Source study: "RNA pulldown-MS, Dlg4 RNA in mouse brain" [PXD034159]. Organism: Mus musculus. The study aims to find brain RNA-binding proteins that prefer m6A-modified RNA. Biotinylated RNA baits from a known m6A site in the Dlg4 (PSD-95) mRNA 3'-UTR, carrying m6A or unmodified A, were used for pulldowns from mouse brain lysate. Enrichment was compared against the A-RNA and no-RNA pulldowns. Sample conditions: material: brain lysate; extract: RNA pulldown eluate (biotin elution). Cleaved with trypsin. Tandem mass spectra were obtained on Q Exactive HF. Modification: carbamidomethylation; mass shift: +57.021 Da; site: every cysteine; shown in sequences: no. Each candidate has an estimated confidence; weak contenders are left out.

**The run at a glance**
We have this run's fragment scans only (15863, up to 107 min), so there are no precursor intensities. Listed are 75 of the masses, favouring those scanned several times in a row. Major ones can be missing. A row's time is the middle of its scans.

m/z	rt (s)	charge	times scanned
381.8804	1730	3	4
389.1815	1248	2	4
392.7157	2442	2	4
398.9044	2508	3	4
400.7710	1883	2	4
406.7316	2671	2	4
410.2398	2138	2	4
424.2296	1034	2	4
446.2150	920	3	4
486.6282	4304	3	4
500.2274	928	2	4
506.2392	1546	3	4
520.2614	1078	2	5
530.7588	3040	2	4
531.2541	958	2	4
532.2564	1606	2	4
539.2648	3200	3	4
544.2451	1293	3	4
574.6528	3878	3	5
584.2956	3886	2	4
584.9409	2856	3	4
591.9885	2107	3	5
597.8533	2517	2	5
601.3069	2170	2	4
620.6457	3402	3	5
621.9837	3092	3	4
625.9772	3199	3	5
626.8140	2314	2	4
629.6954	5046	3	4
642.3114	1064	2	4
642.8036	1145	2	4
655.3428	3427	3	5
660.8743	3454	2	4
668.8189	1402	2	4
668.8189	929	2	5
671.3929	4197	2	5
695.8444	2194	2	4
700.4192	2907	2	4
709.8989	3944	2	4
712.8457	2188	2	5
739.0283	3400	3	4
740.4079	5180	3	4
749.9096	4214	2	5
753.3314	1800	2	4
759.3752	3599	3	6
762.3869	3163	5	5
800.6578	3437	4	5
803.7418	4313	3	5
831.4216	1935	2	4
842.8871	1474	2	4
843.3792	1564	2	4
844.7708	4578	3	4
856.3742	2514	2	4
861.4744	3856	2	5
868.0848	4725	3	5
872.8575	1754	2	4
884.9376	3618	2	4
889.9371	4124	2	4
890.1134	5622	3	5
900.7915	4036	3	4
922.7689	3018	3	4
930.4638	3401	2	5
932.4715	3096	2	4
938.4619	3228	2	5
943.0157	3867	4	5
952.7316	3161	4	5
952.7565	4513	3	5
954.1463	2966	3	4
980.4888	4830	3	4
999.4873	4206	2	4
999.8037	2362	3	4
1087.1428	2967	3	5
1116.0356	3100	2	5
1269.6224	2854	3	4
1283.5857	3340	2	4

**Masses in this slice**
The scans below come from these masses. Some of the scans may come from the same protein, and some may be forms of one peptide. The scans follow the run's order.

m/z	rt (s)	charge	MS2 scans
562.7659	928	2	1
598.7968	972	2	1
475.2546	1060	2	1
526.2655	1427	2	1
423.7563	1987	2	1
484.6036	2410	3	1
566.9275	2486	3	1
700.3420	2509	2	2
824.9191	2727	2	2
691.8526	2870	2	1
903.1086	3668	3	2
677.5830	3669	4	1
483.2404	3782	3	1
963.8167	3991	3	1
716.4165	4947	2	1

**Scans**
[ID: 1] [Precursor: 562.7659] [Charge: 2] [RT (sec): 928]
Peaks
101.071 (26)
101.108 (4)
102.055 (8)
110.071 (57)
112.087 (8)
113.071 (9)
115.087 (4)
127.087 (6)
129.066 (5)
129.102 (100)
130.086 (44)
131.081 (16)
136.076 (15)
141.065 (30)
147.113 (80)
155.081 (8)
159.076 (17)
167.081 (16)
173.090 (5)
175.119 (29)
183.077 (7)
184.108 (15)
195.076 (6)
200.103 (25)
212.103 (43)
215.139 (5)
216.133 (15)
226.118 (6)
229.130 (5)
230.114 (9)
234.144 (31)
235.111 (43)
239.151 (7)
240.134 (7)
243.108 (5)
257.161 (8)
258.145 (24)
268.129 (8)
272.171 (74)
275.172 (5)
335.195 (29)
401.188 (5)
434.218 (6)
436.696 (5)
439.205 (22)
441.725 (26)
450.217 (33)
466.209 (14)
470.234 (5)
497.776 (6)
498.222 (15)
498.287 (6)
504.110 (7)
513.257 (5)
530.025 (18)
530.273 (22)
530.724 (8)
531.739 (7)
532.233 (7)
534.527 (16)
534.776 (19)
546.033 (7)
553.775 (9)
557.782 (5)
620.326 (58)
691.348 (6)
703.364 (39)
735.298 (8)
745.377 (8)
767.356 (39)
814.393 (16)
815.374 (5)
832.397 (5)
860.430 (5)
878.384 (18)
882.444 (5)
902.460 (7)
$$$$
Peak labels: 147.113: y1 +K | 234.144: y2 +S | 335.195: y3 +T | 450.217: y4 +D | 620.326: y6 +GI | 767.356: y7 +M[+15.9949] | 159.076: b2 +GT | 230.114: b3 +A | 129.102: y1-H2O | 130.086: y1-NH3 | 216.133: y2-H2O | 703.364: y7-CH4SO | 878.384: y8-NH3 | 439.205: y8-H2O^2+ | 902.460: y9-CH4SO | 141.065: b2-H2O | 212.103: b3-H2O | 131.081: a2 | 101.071: imm(Q) | 101.108: imm(K)
Leading candidate: GTAQM[+15.9949]GIDTSK
Probability: 99%

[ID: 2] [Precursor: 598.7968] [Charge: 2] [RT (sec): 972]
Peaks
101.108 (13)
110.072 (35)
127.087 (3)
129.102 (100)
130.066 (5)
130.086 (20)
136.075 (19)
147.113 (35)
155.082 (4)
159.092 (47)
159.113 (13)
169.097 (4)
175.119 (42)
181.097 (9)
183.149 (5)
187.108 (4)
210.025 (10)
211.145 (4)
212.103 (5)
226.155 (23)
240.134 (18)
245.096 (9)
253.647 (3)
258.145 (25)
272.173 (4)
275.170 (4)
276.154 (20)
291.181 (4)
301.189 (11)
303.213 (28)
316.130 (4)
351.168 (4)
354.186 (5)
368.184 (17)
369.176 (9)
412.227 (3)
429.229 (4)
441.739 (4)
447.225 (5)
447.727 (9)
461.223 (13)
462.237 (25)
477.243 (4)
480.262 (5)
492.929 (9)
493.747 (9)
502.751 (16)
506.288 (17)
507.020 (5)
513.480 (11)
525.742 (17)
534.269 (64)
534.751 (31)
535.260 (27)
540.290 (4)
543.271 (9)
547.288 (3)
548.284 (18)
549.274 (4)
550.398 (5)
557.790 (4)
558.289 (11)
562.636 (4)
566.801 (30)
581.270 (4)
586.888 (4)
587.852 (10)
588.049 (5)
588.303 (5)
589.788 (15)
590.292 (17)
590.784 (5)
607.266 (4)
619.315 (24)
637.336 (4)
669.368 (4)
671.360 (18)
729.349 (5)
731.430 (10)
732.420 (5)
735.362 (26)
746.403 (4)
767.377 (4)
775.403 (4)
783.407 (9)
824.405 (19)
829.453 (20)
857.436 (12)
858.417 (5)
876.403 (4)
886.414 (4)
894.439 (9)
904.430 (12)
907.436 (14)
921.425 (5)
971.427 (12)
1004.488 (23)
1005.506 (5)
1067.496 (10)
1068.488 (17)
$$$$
Peak labels: 147.113: y1 +K | 276.154: y2 +E | 462.237: y3 +W | 767.377: y6 +PAH | 824.405: y7 +G | 971.427: y8 +M[+15.9949] | 1068.488: y9 +P | 534.751: y9^2+ | 226.155: b2 +KP | 735.362: b7 | 368.184: b7^2+ | 921.425: b8 +W | 461.223: b8^2+ | 525.742: b9^2+ +E | 129.102: y1-H2O | 130.086: y1-NH3 | 258.145: y2-H2O | 907.436: y8-CH4SO | 1004.488: y9-CH4SO | 502.751: y9-CH4SO^2+ | 581.270: b6-NH3 | 671.360: b7-CH4SO | 857.436: b8-CH4SO | 101.108: a1 | 566.801: parent-CH4SO^2+ | 589.788: parent-H2O^2+ | 590.292: parent-NH3^2+ | 607.266: int(PM[+15.9949]GPAH) | 110.072: imm(H) | 159.092: imm(W)
Leading candidate: KPM[+15.9949]GPAHWEK
Probability: 99%

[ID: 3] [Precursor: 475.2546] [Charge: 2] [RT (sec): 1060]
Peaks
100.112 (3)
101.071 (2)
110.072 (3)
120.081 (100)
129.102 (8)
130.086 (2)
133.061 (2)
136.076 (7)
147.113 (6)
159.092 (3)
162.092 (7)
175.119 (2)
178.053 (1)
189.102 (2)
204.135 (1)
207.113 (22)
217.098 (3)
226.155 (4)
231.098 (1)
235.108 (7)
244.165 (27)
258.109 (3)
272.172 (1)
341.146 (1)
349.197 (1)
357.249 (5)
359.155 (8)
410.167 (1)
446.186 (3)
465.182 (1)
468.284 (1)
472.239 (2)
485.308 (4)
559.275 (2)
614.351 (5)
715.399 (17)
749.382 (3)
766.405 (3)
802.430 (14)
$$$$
Peak labels: 147.113: y1 +K | 244.165: y2 +P | 357.249: y3 +L | 485.308: y4 +Q | 614.351: y5 +E | 715.399: y6 +T | 802.430: y7 +S | 235.108: b2 +FS | 129.102: y1-H2O | 130.086: y1-NH3 | 226.155: y2-H2O | 468.284: y4-NH3 | 349.197: y6-H2O^2+ | 217.098: b2-H2O | 207.113: a2 | 231.098: int(TE) | 258.109: int(EQ) | 341.146: int(TEQ-H2O) | 359.155: int(TEQ) | 446.186: int(STEQ) | 472.239: int(TEQL) | 101.071: imm(Q) | 120.081: imm(F)
Leading candidate: FSTEQLPK
Probability: 99%

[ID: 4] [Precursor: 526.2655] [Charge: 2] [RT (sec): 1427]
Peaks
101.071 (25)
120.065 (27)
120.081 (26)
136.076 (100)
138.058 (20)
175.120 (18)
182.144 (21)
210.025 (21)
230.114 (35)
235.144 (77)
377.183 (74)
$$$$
Peak labels: no assignments
Leading candidate: no reliable match

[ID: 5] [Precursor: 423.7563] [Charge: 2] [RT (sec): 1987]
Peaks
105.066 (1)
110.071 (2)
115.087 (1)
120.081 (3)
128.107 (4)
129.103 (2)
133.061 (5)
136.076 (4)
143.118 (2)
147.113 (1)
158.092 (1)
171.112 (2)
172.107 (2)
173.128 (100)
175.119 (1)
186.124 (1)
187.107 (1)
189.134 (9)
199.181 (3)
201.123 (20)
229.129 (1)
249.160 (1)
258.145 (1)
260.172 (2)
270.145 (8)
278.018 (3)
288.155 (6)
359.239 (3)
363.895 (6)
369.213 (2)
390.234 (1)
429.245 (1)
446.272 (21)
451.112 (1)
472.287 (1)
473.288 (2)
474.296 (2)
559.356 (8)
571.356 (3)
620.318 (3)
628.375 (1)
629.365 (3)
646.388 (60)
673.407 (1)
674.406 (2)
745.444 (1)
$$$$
Peak labels: 175.119: y1 +R | 359.239: y3 +LA | 446.272: y4 +S | 559.356: y5 +L | 646.388: y6 +S | 201.123: b2 +SL | 288.155: b3 +S | 158.092: y1-NH3 | 229.129: y2-NH3 | 429.245: y4-NH3 | 628.375: y6-H2O | 629.365: y6-NH3 | 270.145: b3-H2O | 173.128: a2
Leading candidate: SLSLSLAR
Probability: 98%

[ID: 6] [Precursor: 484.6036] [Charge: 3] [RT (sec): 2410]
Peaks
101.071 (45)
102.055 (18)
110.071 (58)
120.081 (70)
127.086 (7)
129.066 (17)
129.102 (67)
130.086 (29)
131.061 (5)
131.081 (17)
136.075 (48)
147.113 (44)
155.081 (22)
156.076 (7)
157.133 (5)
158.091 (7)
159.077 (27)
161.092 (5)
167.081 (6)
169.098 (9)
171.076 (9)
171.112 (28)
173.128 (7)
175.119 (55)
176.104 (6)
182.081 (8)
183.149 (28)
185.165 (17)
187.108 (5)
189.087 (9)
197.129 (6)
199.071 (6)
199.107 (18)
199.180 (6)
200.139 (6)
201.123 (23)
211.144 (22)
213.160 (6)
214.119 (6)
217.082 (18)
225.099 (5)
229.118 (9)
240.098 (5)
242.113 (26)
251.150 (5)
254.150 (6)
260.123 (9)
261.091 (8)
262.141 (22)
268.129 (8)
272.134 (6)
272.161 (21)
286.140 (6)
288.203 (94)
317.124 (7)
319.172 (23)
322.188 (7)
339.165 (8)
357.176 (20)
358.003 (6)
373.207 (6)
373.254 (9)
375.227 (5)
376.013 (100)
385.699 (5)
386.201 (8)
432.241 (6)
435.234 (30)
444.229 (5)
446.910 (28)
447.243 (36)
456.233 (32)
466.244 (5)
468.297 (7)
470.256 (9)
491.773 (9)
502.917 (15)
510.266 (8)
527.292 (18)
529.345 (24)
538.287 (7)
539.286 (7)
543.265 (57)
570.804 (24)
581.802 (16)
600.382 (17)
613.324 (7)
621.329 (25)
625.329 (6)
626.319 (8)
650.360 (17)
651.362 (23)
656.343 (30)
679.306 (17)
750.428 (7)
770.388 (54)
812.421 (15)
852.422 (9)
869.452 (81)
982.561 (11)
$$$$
Peak labels: 175.119: y1 +R | 319.172: y3 +GS | 456.233: y4 +H | 543.265: y5 +S | 272.134: y5^2+ | 656.343: y6 +L | 770.388: y7 +N | 385.699: y7^2+ | 869.452: y8 +V | 435.234: y8^2+ | 982.561: y9 +L | 491.773: y9^2+ | 527.292: y10^2+ +A | 570.804: y11^2+ +S | 621.329: y12^2+ +T | 446.910: y13^3+ +P | 211.144: b2 +LP | 470.256: b5 +TSA | 158.091: y1-NH3 | 852.422: y8-NH3 | 183.149: a2 | 242.113: int(TSA-H2O) | 254.150: int(SAL-H2O) | 260.123: int(TSA) | 268.129: int(PTS-H2O) | 272.161: int(SAL) | 286.140: int(PTS) | 357.176: int(PTSA) | 373.207: int(TSAL) | 110.071: imm(H) | 447.243: y13^3+ M+1
Leading candidate: LPTSALVNLSHGSR
Probability: 99%

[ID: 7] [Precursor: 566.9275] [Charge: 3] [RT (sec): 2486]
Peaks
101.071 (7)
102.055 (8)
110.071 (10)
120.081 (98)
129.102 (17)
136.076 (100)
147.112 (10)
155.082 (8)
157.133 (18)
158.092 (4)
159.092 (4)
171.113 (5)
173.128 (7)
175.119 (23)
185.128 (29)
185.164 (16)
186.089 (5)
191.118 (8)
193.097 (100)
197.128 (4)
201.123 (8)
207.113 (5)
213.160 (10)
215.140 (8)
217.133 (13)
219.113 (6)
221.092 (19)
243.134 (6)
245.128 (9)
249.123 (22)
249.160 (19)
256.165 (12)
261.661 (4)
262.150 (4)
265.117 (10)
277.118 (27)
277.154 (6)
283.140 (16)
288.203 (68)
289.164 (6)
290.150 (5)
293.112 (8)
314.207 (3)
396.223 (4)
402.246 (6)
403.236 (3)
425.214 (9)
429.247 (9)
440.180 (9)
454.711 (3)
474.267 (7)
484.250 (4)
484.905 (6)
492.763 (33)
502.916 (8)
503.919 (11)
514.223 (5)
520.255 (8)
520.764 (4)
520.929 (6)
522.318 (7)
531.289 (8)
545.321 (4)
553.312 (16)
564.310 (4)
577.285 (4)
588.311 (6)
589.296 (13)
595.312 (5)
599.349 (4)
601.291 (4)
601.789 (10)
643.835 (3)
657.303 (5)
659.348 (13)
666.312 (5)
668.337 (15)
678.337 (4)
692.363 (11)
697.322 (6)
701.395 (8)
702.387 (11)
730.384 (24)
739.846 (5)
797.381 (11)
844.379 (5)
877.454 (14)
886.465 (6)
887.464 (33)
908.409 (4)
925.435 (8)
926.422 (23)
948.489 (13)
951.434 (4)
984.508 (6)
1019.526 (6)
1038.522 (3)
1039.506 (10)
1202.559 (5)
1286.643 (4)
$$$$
Peak labels: 175.119: y1 +R | 262.150: y2 +S | 425.214: y3 +Y | 553.312: y4 +K | 277.154: y4^2+ | 668.337: y5 +D | 797.381: y6 +E | 926.422: y7 +E | 1039.506: y8 +I | 520.255: y8^2+ | 1202.559: y9 +Y | 601.789: y9^2+ | 666.312: y10^2+ +E | 739.846: y11^2+ +F | 221.092: b2 +GY | 158.092: y1-NH3 | 245.128: y2-NH3 | 908.409: y7-H2O | 454.711: y7-H2O^2+ | 657.303: y10-H2O^2+ | 193.097: a2 | 440.180: int(YFE) | 102.055: imm(E) | 120.081: imm(F) | 136.076: imm(Y)
Leading candidate: GYFEYIEEDKYSR
Probability: 99%

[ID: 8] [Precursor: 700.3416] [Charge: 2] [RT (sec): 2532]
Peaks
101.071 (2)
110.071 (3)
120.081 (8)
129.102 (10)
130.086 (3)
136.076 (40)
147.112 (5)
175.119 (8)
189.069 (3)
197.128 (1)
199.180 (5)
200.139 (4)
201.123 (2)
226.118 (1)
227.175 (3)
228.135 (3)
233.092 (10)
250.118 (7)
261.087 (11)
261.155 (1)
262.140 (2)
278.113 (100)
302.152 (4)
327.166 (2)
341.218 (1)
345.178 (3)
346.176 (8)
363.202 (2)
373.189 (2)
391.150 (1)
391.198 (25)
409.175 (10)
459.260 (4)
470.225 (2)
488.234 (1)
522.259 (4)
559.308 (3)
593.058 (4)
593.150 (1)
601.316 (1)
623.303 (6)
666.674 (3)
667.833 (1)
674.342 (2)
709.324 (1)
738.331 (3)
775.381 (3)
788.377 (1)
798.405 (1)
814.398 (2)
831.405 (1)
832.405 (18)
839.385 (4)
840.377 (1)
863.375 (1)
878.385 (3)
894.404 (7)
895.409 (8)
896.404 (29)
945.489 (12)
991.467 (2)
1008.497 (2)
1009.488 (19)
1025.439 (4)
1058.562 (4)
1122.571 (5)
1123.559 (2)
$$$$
Peak labels: 147.112: y1 +K | 262.140: y2 +D | 409.175: y3 +M[+15.9949] | 522.259: y4 +I | 623.303: y5 +T | 738.331: y6 +N[+0.9840] | 839.385: y7 +T | 896.404: y8 +G | 1009.488: y9 +L | 1122.571: y10 +I | 278.113: b2 +YN | 391.198: b3 +I | 129.102: y1-H2O | 130.086: y1-NH3 | 345.178: y3-CH4SO | 559.308: y5-CH4SO | 775.381: y7-CH4SO | 832.405: y8-CH4SO | 878.385: y8-H2O | 945.489: y9-CH4SO | 261.087: b2-NH3 | 373.189: b3-H2O | 250.118: a2 | 363.202: a3 | 199.180: int(IL-CO) | 200.139: int(NI-CO) | 227.175: int(IL) | 228.135: int(NI) | 341.218: int(NIL) | 136.076: imm(Y)
Leading candidate: YNILGTN[+0.9840]TIM[+15.9949]DK
Probability: 99%

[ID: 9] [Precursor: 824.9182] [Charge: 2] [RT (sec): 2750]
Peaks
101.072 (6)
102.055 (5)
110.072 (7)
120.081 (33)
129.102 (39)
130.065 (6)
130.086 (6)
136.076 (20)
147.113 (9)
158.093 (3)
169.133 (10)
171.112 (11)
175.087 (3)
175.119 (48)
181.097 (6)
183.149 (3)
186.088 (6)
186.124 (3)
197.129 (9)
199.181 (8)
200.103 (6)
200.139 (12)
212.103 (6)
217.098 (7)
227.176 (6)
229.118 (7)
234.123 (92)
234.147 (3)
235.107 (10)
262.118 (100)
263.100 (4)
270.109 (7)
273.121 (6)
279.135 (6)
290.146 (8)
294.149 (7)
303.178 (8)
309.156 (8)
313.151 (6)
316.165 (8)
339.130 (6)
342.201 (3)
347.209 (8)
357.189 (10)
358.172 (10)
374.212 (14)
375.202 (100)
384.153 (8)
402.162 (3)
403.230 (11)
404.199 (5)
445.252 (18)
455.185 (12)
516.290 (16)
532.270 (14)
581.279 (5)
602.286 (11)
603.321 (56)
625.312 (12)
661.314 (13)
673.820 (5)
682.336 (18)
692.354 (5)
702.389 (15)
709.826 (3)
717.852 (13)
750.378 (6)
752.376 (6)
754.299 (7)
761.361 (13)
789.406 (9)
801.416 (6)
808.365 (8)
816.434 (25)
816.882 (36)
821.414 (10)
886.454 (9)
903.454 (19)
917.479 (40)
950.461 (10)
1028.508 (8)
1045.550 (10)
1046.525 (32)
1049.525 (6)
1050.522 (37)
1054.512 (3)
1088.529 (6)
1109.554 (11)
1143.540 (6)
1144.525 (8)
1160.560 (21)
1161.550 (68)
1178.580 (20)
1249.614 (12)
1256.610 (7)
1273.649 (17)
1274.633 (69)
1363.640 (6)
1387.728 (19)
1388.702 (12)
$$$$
Peak labels: 175.119: y1 +R | 303.178: y2 +Q | 374.212: y3 +A | 445.252: y4 +A | 516.290: y5 +A | 702.389: y7 +VS | 816.434: y8 +N | 917.479: y9 +T | 1161.550: y11 +DQ[+0.9840] | 581.279: y11^2+ | 1274.633: y12 +L | 1387.728: y13 +I | 262.118: b2 +NF | 375.202: b3 +I | 603.321: b5 +LD | 1046.525: b9 | 158.093: y1-NH3 | 1143.540: y11-H2O | 1144.525: y11-NH3 | 357.189: b3-H2O | 358.172: b3-NH3 | 1028.508: b9-H2O | 234.123: a2 | 347.209: a3 | 199.181: int(IL-CO) | 200.103: int(AQ) | 227.176: int(IL) | 229.118: int(LD) | 342.201: int(ILD) | 101.072: imm(Q) | 120.081: imm(F)
Leading candidate: NFILDQ[+0.9840]TNVSAAAQR
Probability: 99%

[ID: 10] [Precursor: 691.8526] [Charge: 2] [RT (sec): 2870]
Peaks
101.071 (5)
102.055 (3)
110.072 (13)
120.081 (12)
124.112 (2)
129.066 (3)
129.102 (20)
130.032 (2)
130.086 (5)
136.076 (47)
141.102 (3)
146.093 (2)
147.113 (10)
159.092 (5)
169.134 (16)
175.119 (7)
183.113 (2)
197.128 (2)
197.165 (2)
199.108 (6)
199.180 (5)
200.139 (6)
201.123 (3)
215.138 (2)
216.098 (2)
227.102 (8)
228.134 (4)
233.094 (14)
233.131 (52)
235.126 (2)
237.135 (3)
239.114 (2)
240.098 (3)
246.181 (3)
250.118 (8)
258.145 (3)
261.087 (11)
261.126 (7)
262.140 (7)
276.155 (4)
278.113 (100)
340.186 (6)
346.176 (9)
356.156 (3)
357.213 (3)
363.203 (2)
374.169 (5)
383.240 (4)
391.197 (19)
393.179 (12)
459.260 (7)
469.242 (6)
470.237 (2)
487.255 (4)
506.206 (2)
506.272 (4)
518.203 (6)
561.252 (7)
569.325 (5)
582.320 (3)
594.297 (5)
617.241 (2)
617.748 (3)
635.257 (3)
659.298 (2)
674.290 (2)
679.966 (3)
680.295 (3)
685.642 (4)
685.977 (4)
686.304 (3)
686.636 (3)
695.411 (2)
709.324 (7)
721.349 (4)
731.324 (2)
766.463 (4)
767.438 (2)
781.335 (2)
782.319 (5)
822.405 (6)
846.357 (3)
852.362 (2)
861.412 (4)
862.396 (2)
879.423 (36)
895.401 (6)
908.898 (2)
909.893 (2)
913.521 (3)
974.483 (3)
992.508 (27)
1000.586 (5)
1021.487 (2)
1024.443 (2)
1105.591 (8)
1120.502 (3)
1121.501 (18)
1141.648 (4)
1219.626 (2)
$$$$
Compared with scan 8, the neutral mass is about 16.98 Da lighter. Recurring here: scan 8's b2, b3, y1 and y2. Shifted by that mass: scan 8's y6 to 721.349, y7 to 822.405, y8 to 879.423, y9 to 992.508, y10 to 1105.591.
Peak labels: 147.113: y1 +K | 262.140: y2 +D | 393.179: y3 +M | 721.349: y6 +NTI | 822.405: y7 +T | 879.423: y8 +G | 992.508: y9 +L | 1105.591: y10 +I | 1219.626: y11 +N | 278.113: b2 +YN | 391.197: b3 +I | 129.102: y1-H2O | 130.086: y1-NH3 | 861.412: y8-H2O | 862.396: y8-NH3 | 261.087: b2-NH3 | 374.169: b3-NH3 | 487.255: b4-NH3 | 250.118: a2 | 363.203: a3 | 197.128: int(TI-H2O) | 200.139: int(NI-CO) | 215.138: int(TI) | 216.098: int(TN) | 228.134: int(NI) | 136.076: imm(Y)
Leading candidate: YNILGTNTIMDK
Probability: 99%

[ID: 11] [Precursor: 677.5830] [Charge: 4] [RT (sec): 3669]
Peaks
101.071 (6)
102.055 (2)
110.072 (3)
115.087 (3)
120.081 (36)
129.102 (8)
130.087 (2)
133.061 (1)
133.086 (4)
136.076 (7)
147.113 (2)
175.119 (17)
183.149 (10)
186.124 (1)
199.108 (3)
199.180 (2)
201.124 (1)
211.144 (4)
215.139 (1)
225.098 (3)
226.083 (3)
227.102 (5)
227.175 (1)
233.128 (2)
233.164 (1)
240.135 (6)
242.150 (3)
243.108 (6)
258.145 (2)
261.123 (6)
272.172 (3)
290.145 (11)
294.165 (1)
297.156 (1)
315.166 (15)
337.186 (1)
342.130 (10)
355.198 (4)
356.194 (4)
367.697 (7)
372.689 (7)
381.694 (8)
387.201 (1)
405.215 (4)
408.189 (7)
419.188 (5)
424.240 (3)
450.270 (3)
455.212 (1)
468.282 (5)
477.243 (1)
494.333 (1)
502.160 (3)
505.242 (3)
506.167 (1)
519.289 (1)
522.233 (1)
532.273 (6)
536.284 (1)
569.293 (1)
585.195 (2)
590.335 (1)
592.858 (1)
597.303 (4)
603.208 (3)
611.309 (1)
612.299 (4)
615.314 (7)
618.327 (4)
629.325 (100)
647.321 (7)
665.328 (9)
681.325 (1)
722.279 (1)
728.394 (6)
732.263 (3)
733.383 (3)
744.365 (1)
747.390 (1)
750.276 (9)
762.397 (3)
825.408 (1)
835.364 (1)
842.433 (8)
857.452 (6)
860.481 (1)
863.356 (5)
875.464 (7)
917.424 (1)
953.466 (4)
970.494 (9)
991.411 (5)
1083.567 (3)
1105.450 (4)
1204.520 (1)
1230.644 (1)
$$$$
Peak labels: 175.119: y1 +R | 290.145: y2 +D | 419.188: y3 +E | 532.273: y4 +L | 629.325: y5 +P | 315.166: y5^2+ | 728.394: y6 +V | 842.433: y7 +N | 970.494: y8 +Q | 1230.644: y10 +FI | 258.145: b2 +EK | 355.198: b3 +P | 665.328: b5 +YF | 381.694: b6^2+ +P | 875.464: b7 +I | 611.309: y5-H2O | 612.299: y5-NH3 | 825.408: y7-NH3 | 953.466: y8-NH3 | 240.135: b2-H2O | 337.186: b3-H2O | 647.321: b5-H2O | 744.365: b6-H2O | 372.689: b6-H2O^2+ | 857.452: b7-H2O | 102.055: a1 | 183.149: int(PI-CO) | 199.108: int(PE-CO) | 211.144: int(PI) | 227.102: int(PE) | 233.128: int(PY-CO) | 242.150: int(IQ) | 243.108: int(QN) | 261.123: int(PY) | 342.130: int(PED) | 356.194: int(IQN) | 408.189: int(PYF) | 455.212: int(IPED) | 502.160: int(PEDC) | 505.242: int(PYFP) | 536.284: int(KPYF) | 603.208: int(PEDCT) | 618.327: int(PYFPI) | 750.276: int(PEDCTF) | 101.071: imm(Q) | 120.081: imm(F) | 136.076: imm(Y)
Leading candidate: EKPYFPIPEDCTFIQNVPLEDR
Probability: 99%

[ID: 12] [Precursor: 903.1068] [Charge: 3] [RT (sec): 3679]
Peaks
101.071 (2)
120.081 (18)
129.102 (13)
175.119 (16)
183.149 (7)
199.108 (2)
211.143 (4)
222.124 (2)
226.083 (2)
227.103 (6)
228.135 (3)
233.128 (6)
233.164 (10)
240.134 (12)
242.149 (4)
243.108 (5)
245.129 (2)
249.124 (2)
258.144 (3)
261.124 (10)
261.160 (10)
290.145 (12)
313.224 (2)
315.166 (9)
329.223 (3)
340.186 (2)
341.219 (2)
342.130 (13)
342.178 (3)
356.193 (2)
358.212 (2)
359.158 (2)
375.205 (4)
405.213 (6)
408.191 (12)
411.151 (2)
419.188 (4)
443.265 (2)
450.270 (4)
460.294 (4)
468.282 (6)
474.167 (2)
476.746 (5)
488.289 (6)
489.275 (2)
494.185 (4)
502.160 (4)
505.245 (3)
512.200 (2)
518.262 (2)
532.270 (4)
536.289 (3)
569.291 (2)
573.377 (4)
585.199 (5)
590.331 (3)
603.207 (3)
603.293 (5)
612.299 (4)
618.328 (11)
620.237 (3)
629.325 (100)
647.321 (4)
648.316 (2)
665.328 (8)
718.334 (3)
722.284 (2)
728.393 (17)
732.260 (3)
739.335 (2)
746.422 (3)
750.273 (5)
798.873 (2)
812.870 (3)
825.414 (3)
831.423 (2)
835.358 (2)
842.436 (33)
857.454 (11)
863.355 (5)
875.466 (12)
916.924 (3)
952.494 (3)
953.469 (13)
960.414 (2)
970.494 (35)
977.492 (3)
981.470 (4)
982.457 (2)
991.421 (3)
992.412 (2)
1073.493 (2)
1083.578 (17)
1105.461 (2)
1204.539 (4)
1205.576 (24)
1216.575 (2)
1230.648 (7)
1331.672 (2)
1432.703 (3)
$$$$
Same neutral mass as scan 11, at another charge and at about the same time. Recurring here: scan 11's y3, y4, y5, y5^2+, y6, y7, y8 and y10.
Peak labels: 175.119: y1 +R | 290.145: y2 +D | 419.188: y3 +E | 532.270: y4 +L | 629.325: y5 +P | 315.166: y5^2+ | 728.393: y6 +V | 842.436: y7 +N | 970.494: y8 +Q | 1083.578: y9 +I | 1230.648: y10 +F | 916.924: y15^2+ | 258.144: b2 +EK | 518.262: b4 +PY | 665.328: b5 +F | 875.466: b7 +PI | 739.335: b12^2+ | 812.870: b13^2+ +F | 612.299: y5-NH3 | 825.414: y7-NH3 | 953.469: y8-NH3 | 476.746: y8-H2O^2+ | 240.134: b2-H2O | 647.321: b5-H2O | 857.454: b7-H2O | 183.149: int(PI-CO) | 199.108: int(PE-CO) | 211.143: int(PI) | 227.103: int(PE) | 233.128: int(PY-CO) | 233.164: int(FI-CO) | 242.149: int(IQ) | 243.108: int(QN) | 245.129: int(FP) | 249.124: int(TF) | 261.124: int(PY) | 261.160: int(FI) | 340.186: int(IPE) | 342.130: int(PED) | 342.178: int(QNV) | 356.193: int(IQN) | 358.212: int(FPI) | 408.191: int(PYF) | 502.160: int(PEDC) | 505.245: int(PYFP) | 536.289: int(KPYF) | 603.207: int(PEDCT) | 618.328: int(PYFPI) | 750.273: int(PEDCTF) | 101.071: imm(Q) | 120.081: imm(F)
Leading candidate: EKPYFPIPEDCTFIQNVPLEDR
Probability: 99%

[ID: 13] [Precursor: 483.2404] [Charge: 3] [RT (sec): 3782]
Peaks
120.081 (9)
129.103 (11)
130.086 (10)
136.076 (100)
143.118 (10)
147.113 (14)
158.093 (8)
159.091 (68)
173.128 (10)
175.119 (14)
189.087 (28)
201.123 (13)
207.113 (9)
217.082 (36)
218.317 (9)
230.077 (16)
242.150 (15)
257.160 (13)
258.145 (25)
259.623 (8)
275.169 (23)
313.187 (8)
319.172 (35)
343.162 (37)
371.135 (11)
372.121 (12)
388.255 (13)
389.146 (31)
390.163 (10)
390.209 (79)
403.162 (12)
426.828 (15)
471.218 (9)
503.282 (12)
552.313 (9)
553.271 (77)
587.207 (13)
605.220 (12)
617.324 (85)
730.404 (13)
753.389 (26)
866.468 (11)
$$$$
Peak labels: 147.113: y1 +K | 275.169: y2 +Q | 388.255: y3 +L | 503.282: y4 +D | 617.324: y5 +N | 730.404: y6 +L | 217.082: b2 +SE | 403.162: b3 +W | 605.220: b5 +SD | 129.103: y1-H2O | 130.086: y1-NH3 | 257.160: y2-H2O | 258.145: y2-NH3 | 587.207: b5-H2O | 189.087: a2 | 343.162: int(LND) | 371.135: int(WSD-H2O) | 389.146: int(WSD) | 471.218: int(NDLQ) | 159.091: imm(W)
Leading candidate: SEWSDLLNDLQK
Probability: 99%

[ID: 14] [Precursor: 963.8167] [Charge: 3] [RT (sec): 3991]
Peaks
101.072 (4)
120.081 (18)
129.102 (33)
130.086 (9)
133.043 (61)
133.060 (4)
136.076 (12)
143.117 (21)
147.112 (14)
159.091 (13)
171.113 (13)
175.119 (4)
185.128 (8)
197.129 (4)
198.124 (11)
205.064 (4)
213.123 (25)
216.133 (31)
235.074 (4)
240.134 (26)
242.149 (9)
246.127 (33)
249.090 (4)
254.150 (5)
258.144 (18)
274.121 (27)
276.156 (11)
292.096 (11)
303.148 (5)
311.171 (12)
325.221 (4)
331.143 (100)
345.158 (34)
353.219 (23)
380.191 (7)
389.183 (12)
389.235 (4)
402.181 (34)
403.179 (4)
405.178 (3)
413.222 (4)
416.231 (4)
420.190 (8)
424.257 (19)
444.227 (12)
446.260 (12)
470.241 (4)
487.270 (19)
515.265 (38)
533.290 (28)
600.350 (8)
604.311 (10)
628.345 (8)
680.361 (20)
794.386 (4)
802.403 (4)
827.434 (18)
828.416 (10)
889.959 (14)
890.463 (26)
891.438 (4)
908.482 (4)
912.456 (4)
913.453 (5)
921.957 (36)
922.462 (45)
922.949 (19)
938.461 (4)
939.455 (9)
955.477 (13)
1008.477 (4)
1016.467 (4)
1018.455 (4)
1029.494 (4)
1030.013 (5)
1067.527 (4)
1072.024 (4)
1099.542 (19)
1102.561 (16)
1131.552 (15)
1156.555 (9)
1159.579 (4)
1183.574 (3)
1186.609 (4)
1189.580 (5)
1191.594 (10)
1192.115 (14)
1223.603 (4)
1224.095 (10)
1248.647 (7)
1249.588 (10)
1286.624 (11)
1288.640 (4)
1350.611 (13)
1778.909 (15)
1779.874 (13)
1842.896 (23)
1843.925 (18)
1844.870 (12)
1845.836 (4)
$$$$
Peak labels: 147.112: y1 +K | 276.156: y2 +E | 389.235: y3 +I | 446.260: y4 +G | 533.290: y5 +S | 680.361: y6 +F | 827.434: y7 +F | 955.477: y8 +Q | 1102.561: y9 +F | 1249.588: y10 +M[+15.9949] | 1842.896: y16 | 921.957: y16^2+ | 1131.552: y20^2+ | 1223.603: y22^2+ +AL | 171.113: b2 +GI | 331.143: b3 +C | 444.227: b4 +I | 515.265: b5 +A | 628.345: b6 +L | 129.102: y1-H2O | 130.086: y1-NH3 | 258.144: y2-H2O | 938.461: y8-NH3 | 1778.909: y16-CH4SO | 889.959: y16-CH4SO^2+ | 913.453: y16-NH3^2+ | 1099.542: y20-CH4SO^2+ | 143.117: a2 | 303.148: a3 | 416.231: a4 | 487.270: a5 | 600.350: a6 | 242.149: int(ALG) | 292.096: int(GM[+15.9949]S) | 345.158: int(CIA) | 380.191: int(PPAN) | 389.183: int(ALGM[+15.9949]) | 405.178: int(LGM[+15.9949]S) | 420.190: int(GM[+15.9949]SK) | 101.072: imm(Q) | 120.081: imm(F) | 133.043: imm(C(cam)) | 890.463: y16-CH4SO^2+ M+1 | 922.462: y16^2+ M+1 | 1224.095: y22^2+ M+1
Leading candidate: GICIALGM[+15.9949]SKPPANITM[+15.9949]FQFFSGIEK
Probability: 99%

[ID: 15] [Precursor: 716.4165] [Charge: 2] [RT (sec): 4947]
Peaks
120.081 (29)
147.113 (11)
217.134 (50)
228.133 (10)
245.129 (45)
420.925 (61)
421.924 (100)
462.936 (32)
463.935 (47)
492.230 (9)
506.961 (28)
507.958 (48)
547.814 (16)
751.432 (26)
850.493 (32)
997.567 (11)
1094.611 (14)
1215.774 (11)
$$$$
Peak labels: 147.113: y1 +K | 751.432: y6 | 850.493: y7 +V | 997.567: y8 +F | 1094.611: y9 +P | 547.814: y9^2+ | 120.081: imm(F)
Leading candidate: [-17.0265]-QILPFVYQTIVK
Probability: 90%

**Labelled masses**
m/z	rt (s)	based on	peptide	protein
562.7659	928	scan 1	GTAQM[+15.9949]GIDTSK	Plin4
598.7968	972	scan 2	KPM[+15.9949]GPAHWEK	Fam98a
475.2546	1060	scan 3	FSTEQLPK	Tfam
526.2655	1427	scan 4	unknown	-
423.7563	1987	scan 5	SLSLSLAR	Adgrv1
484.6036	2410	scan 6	LPTSALVNLSHGSR	Xrn1
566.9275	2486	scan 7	GYFEYIEEDKYSR	Hnrnpu (or a close relative)
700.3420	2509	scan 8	YNILGTN[+0.9840]TIM[+15.9949]DK	Hnrnpu
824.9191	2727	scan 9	NFILDQ[+0.9840]TNVSAAAQR	Hnrnpu
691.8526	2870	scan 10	YNILGTNTIMDK	Hnrnpu
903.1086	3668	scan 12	EKPYFPIPEDCTFIQNVPLEDR	Hnrnpu
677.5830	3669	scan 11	EKPYFPIPEDCTFIQNVPLEDR	Hnrnpu
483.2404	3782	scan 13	SEWSDLLNDLQK	Pfkm
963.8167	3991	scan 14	GICIALGM[+15.9949]SKPPANITM[+15.9949]FQFFSGIEK	Fam98a
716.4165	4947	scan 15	[-17.0265]-QILPFVYQTIVK	Xrn1

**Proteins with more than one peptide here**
- Scans 2 and 14: 2 peptides of Protein FAM98A (Fam98a, Q3TJZ6). These scans cover residues 148-173 and 194-203 of its 515 residues.
- Scans 6 and 15: 2 peptides of 5'-3' exoribonuclease 1 (Xrn1, P97789). These scans cover residues 823-834 and 1164-1177 of its 1719 residues.
- Scans 7, 8, 9, 10, 11 and 12: 4 peptides of Heterogeneous nuclear ribonucleoprotein U (Hnrnpu, Q8VEK3). These scans cover residues 232-244, 439-460, 501-512 and 552-566 of its 800 residues. 1 of the peptides could also come from a close relative.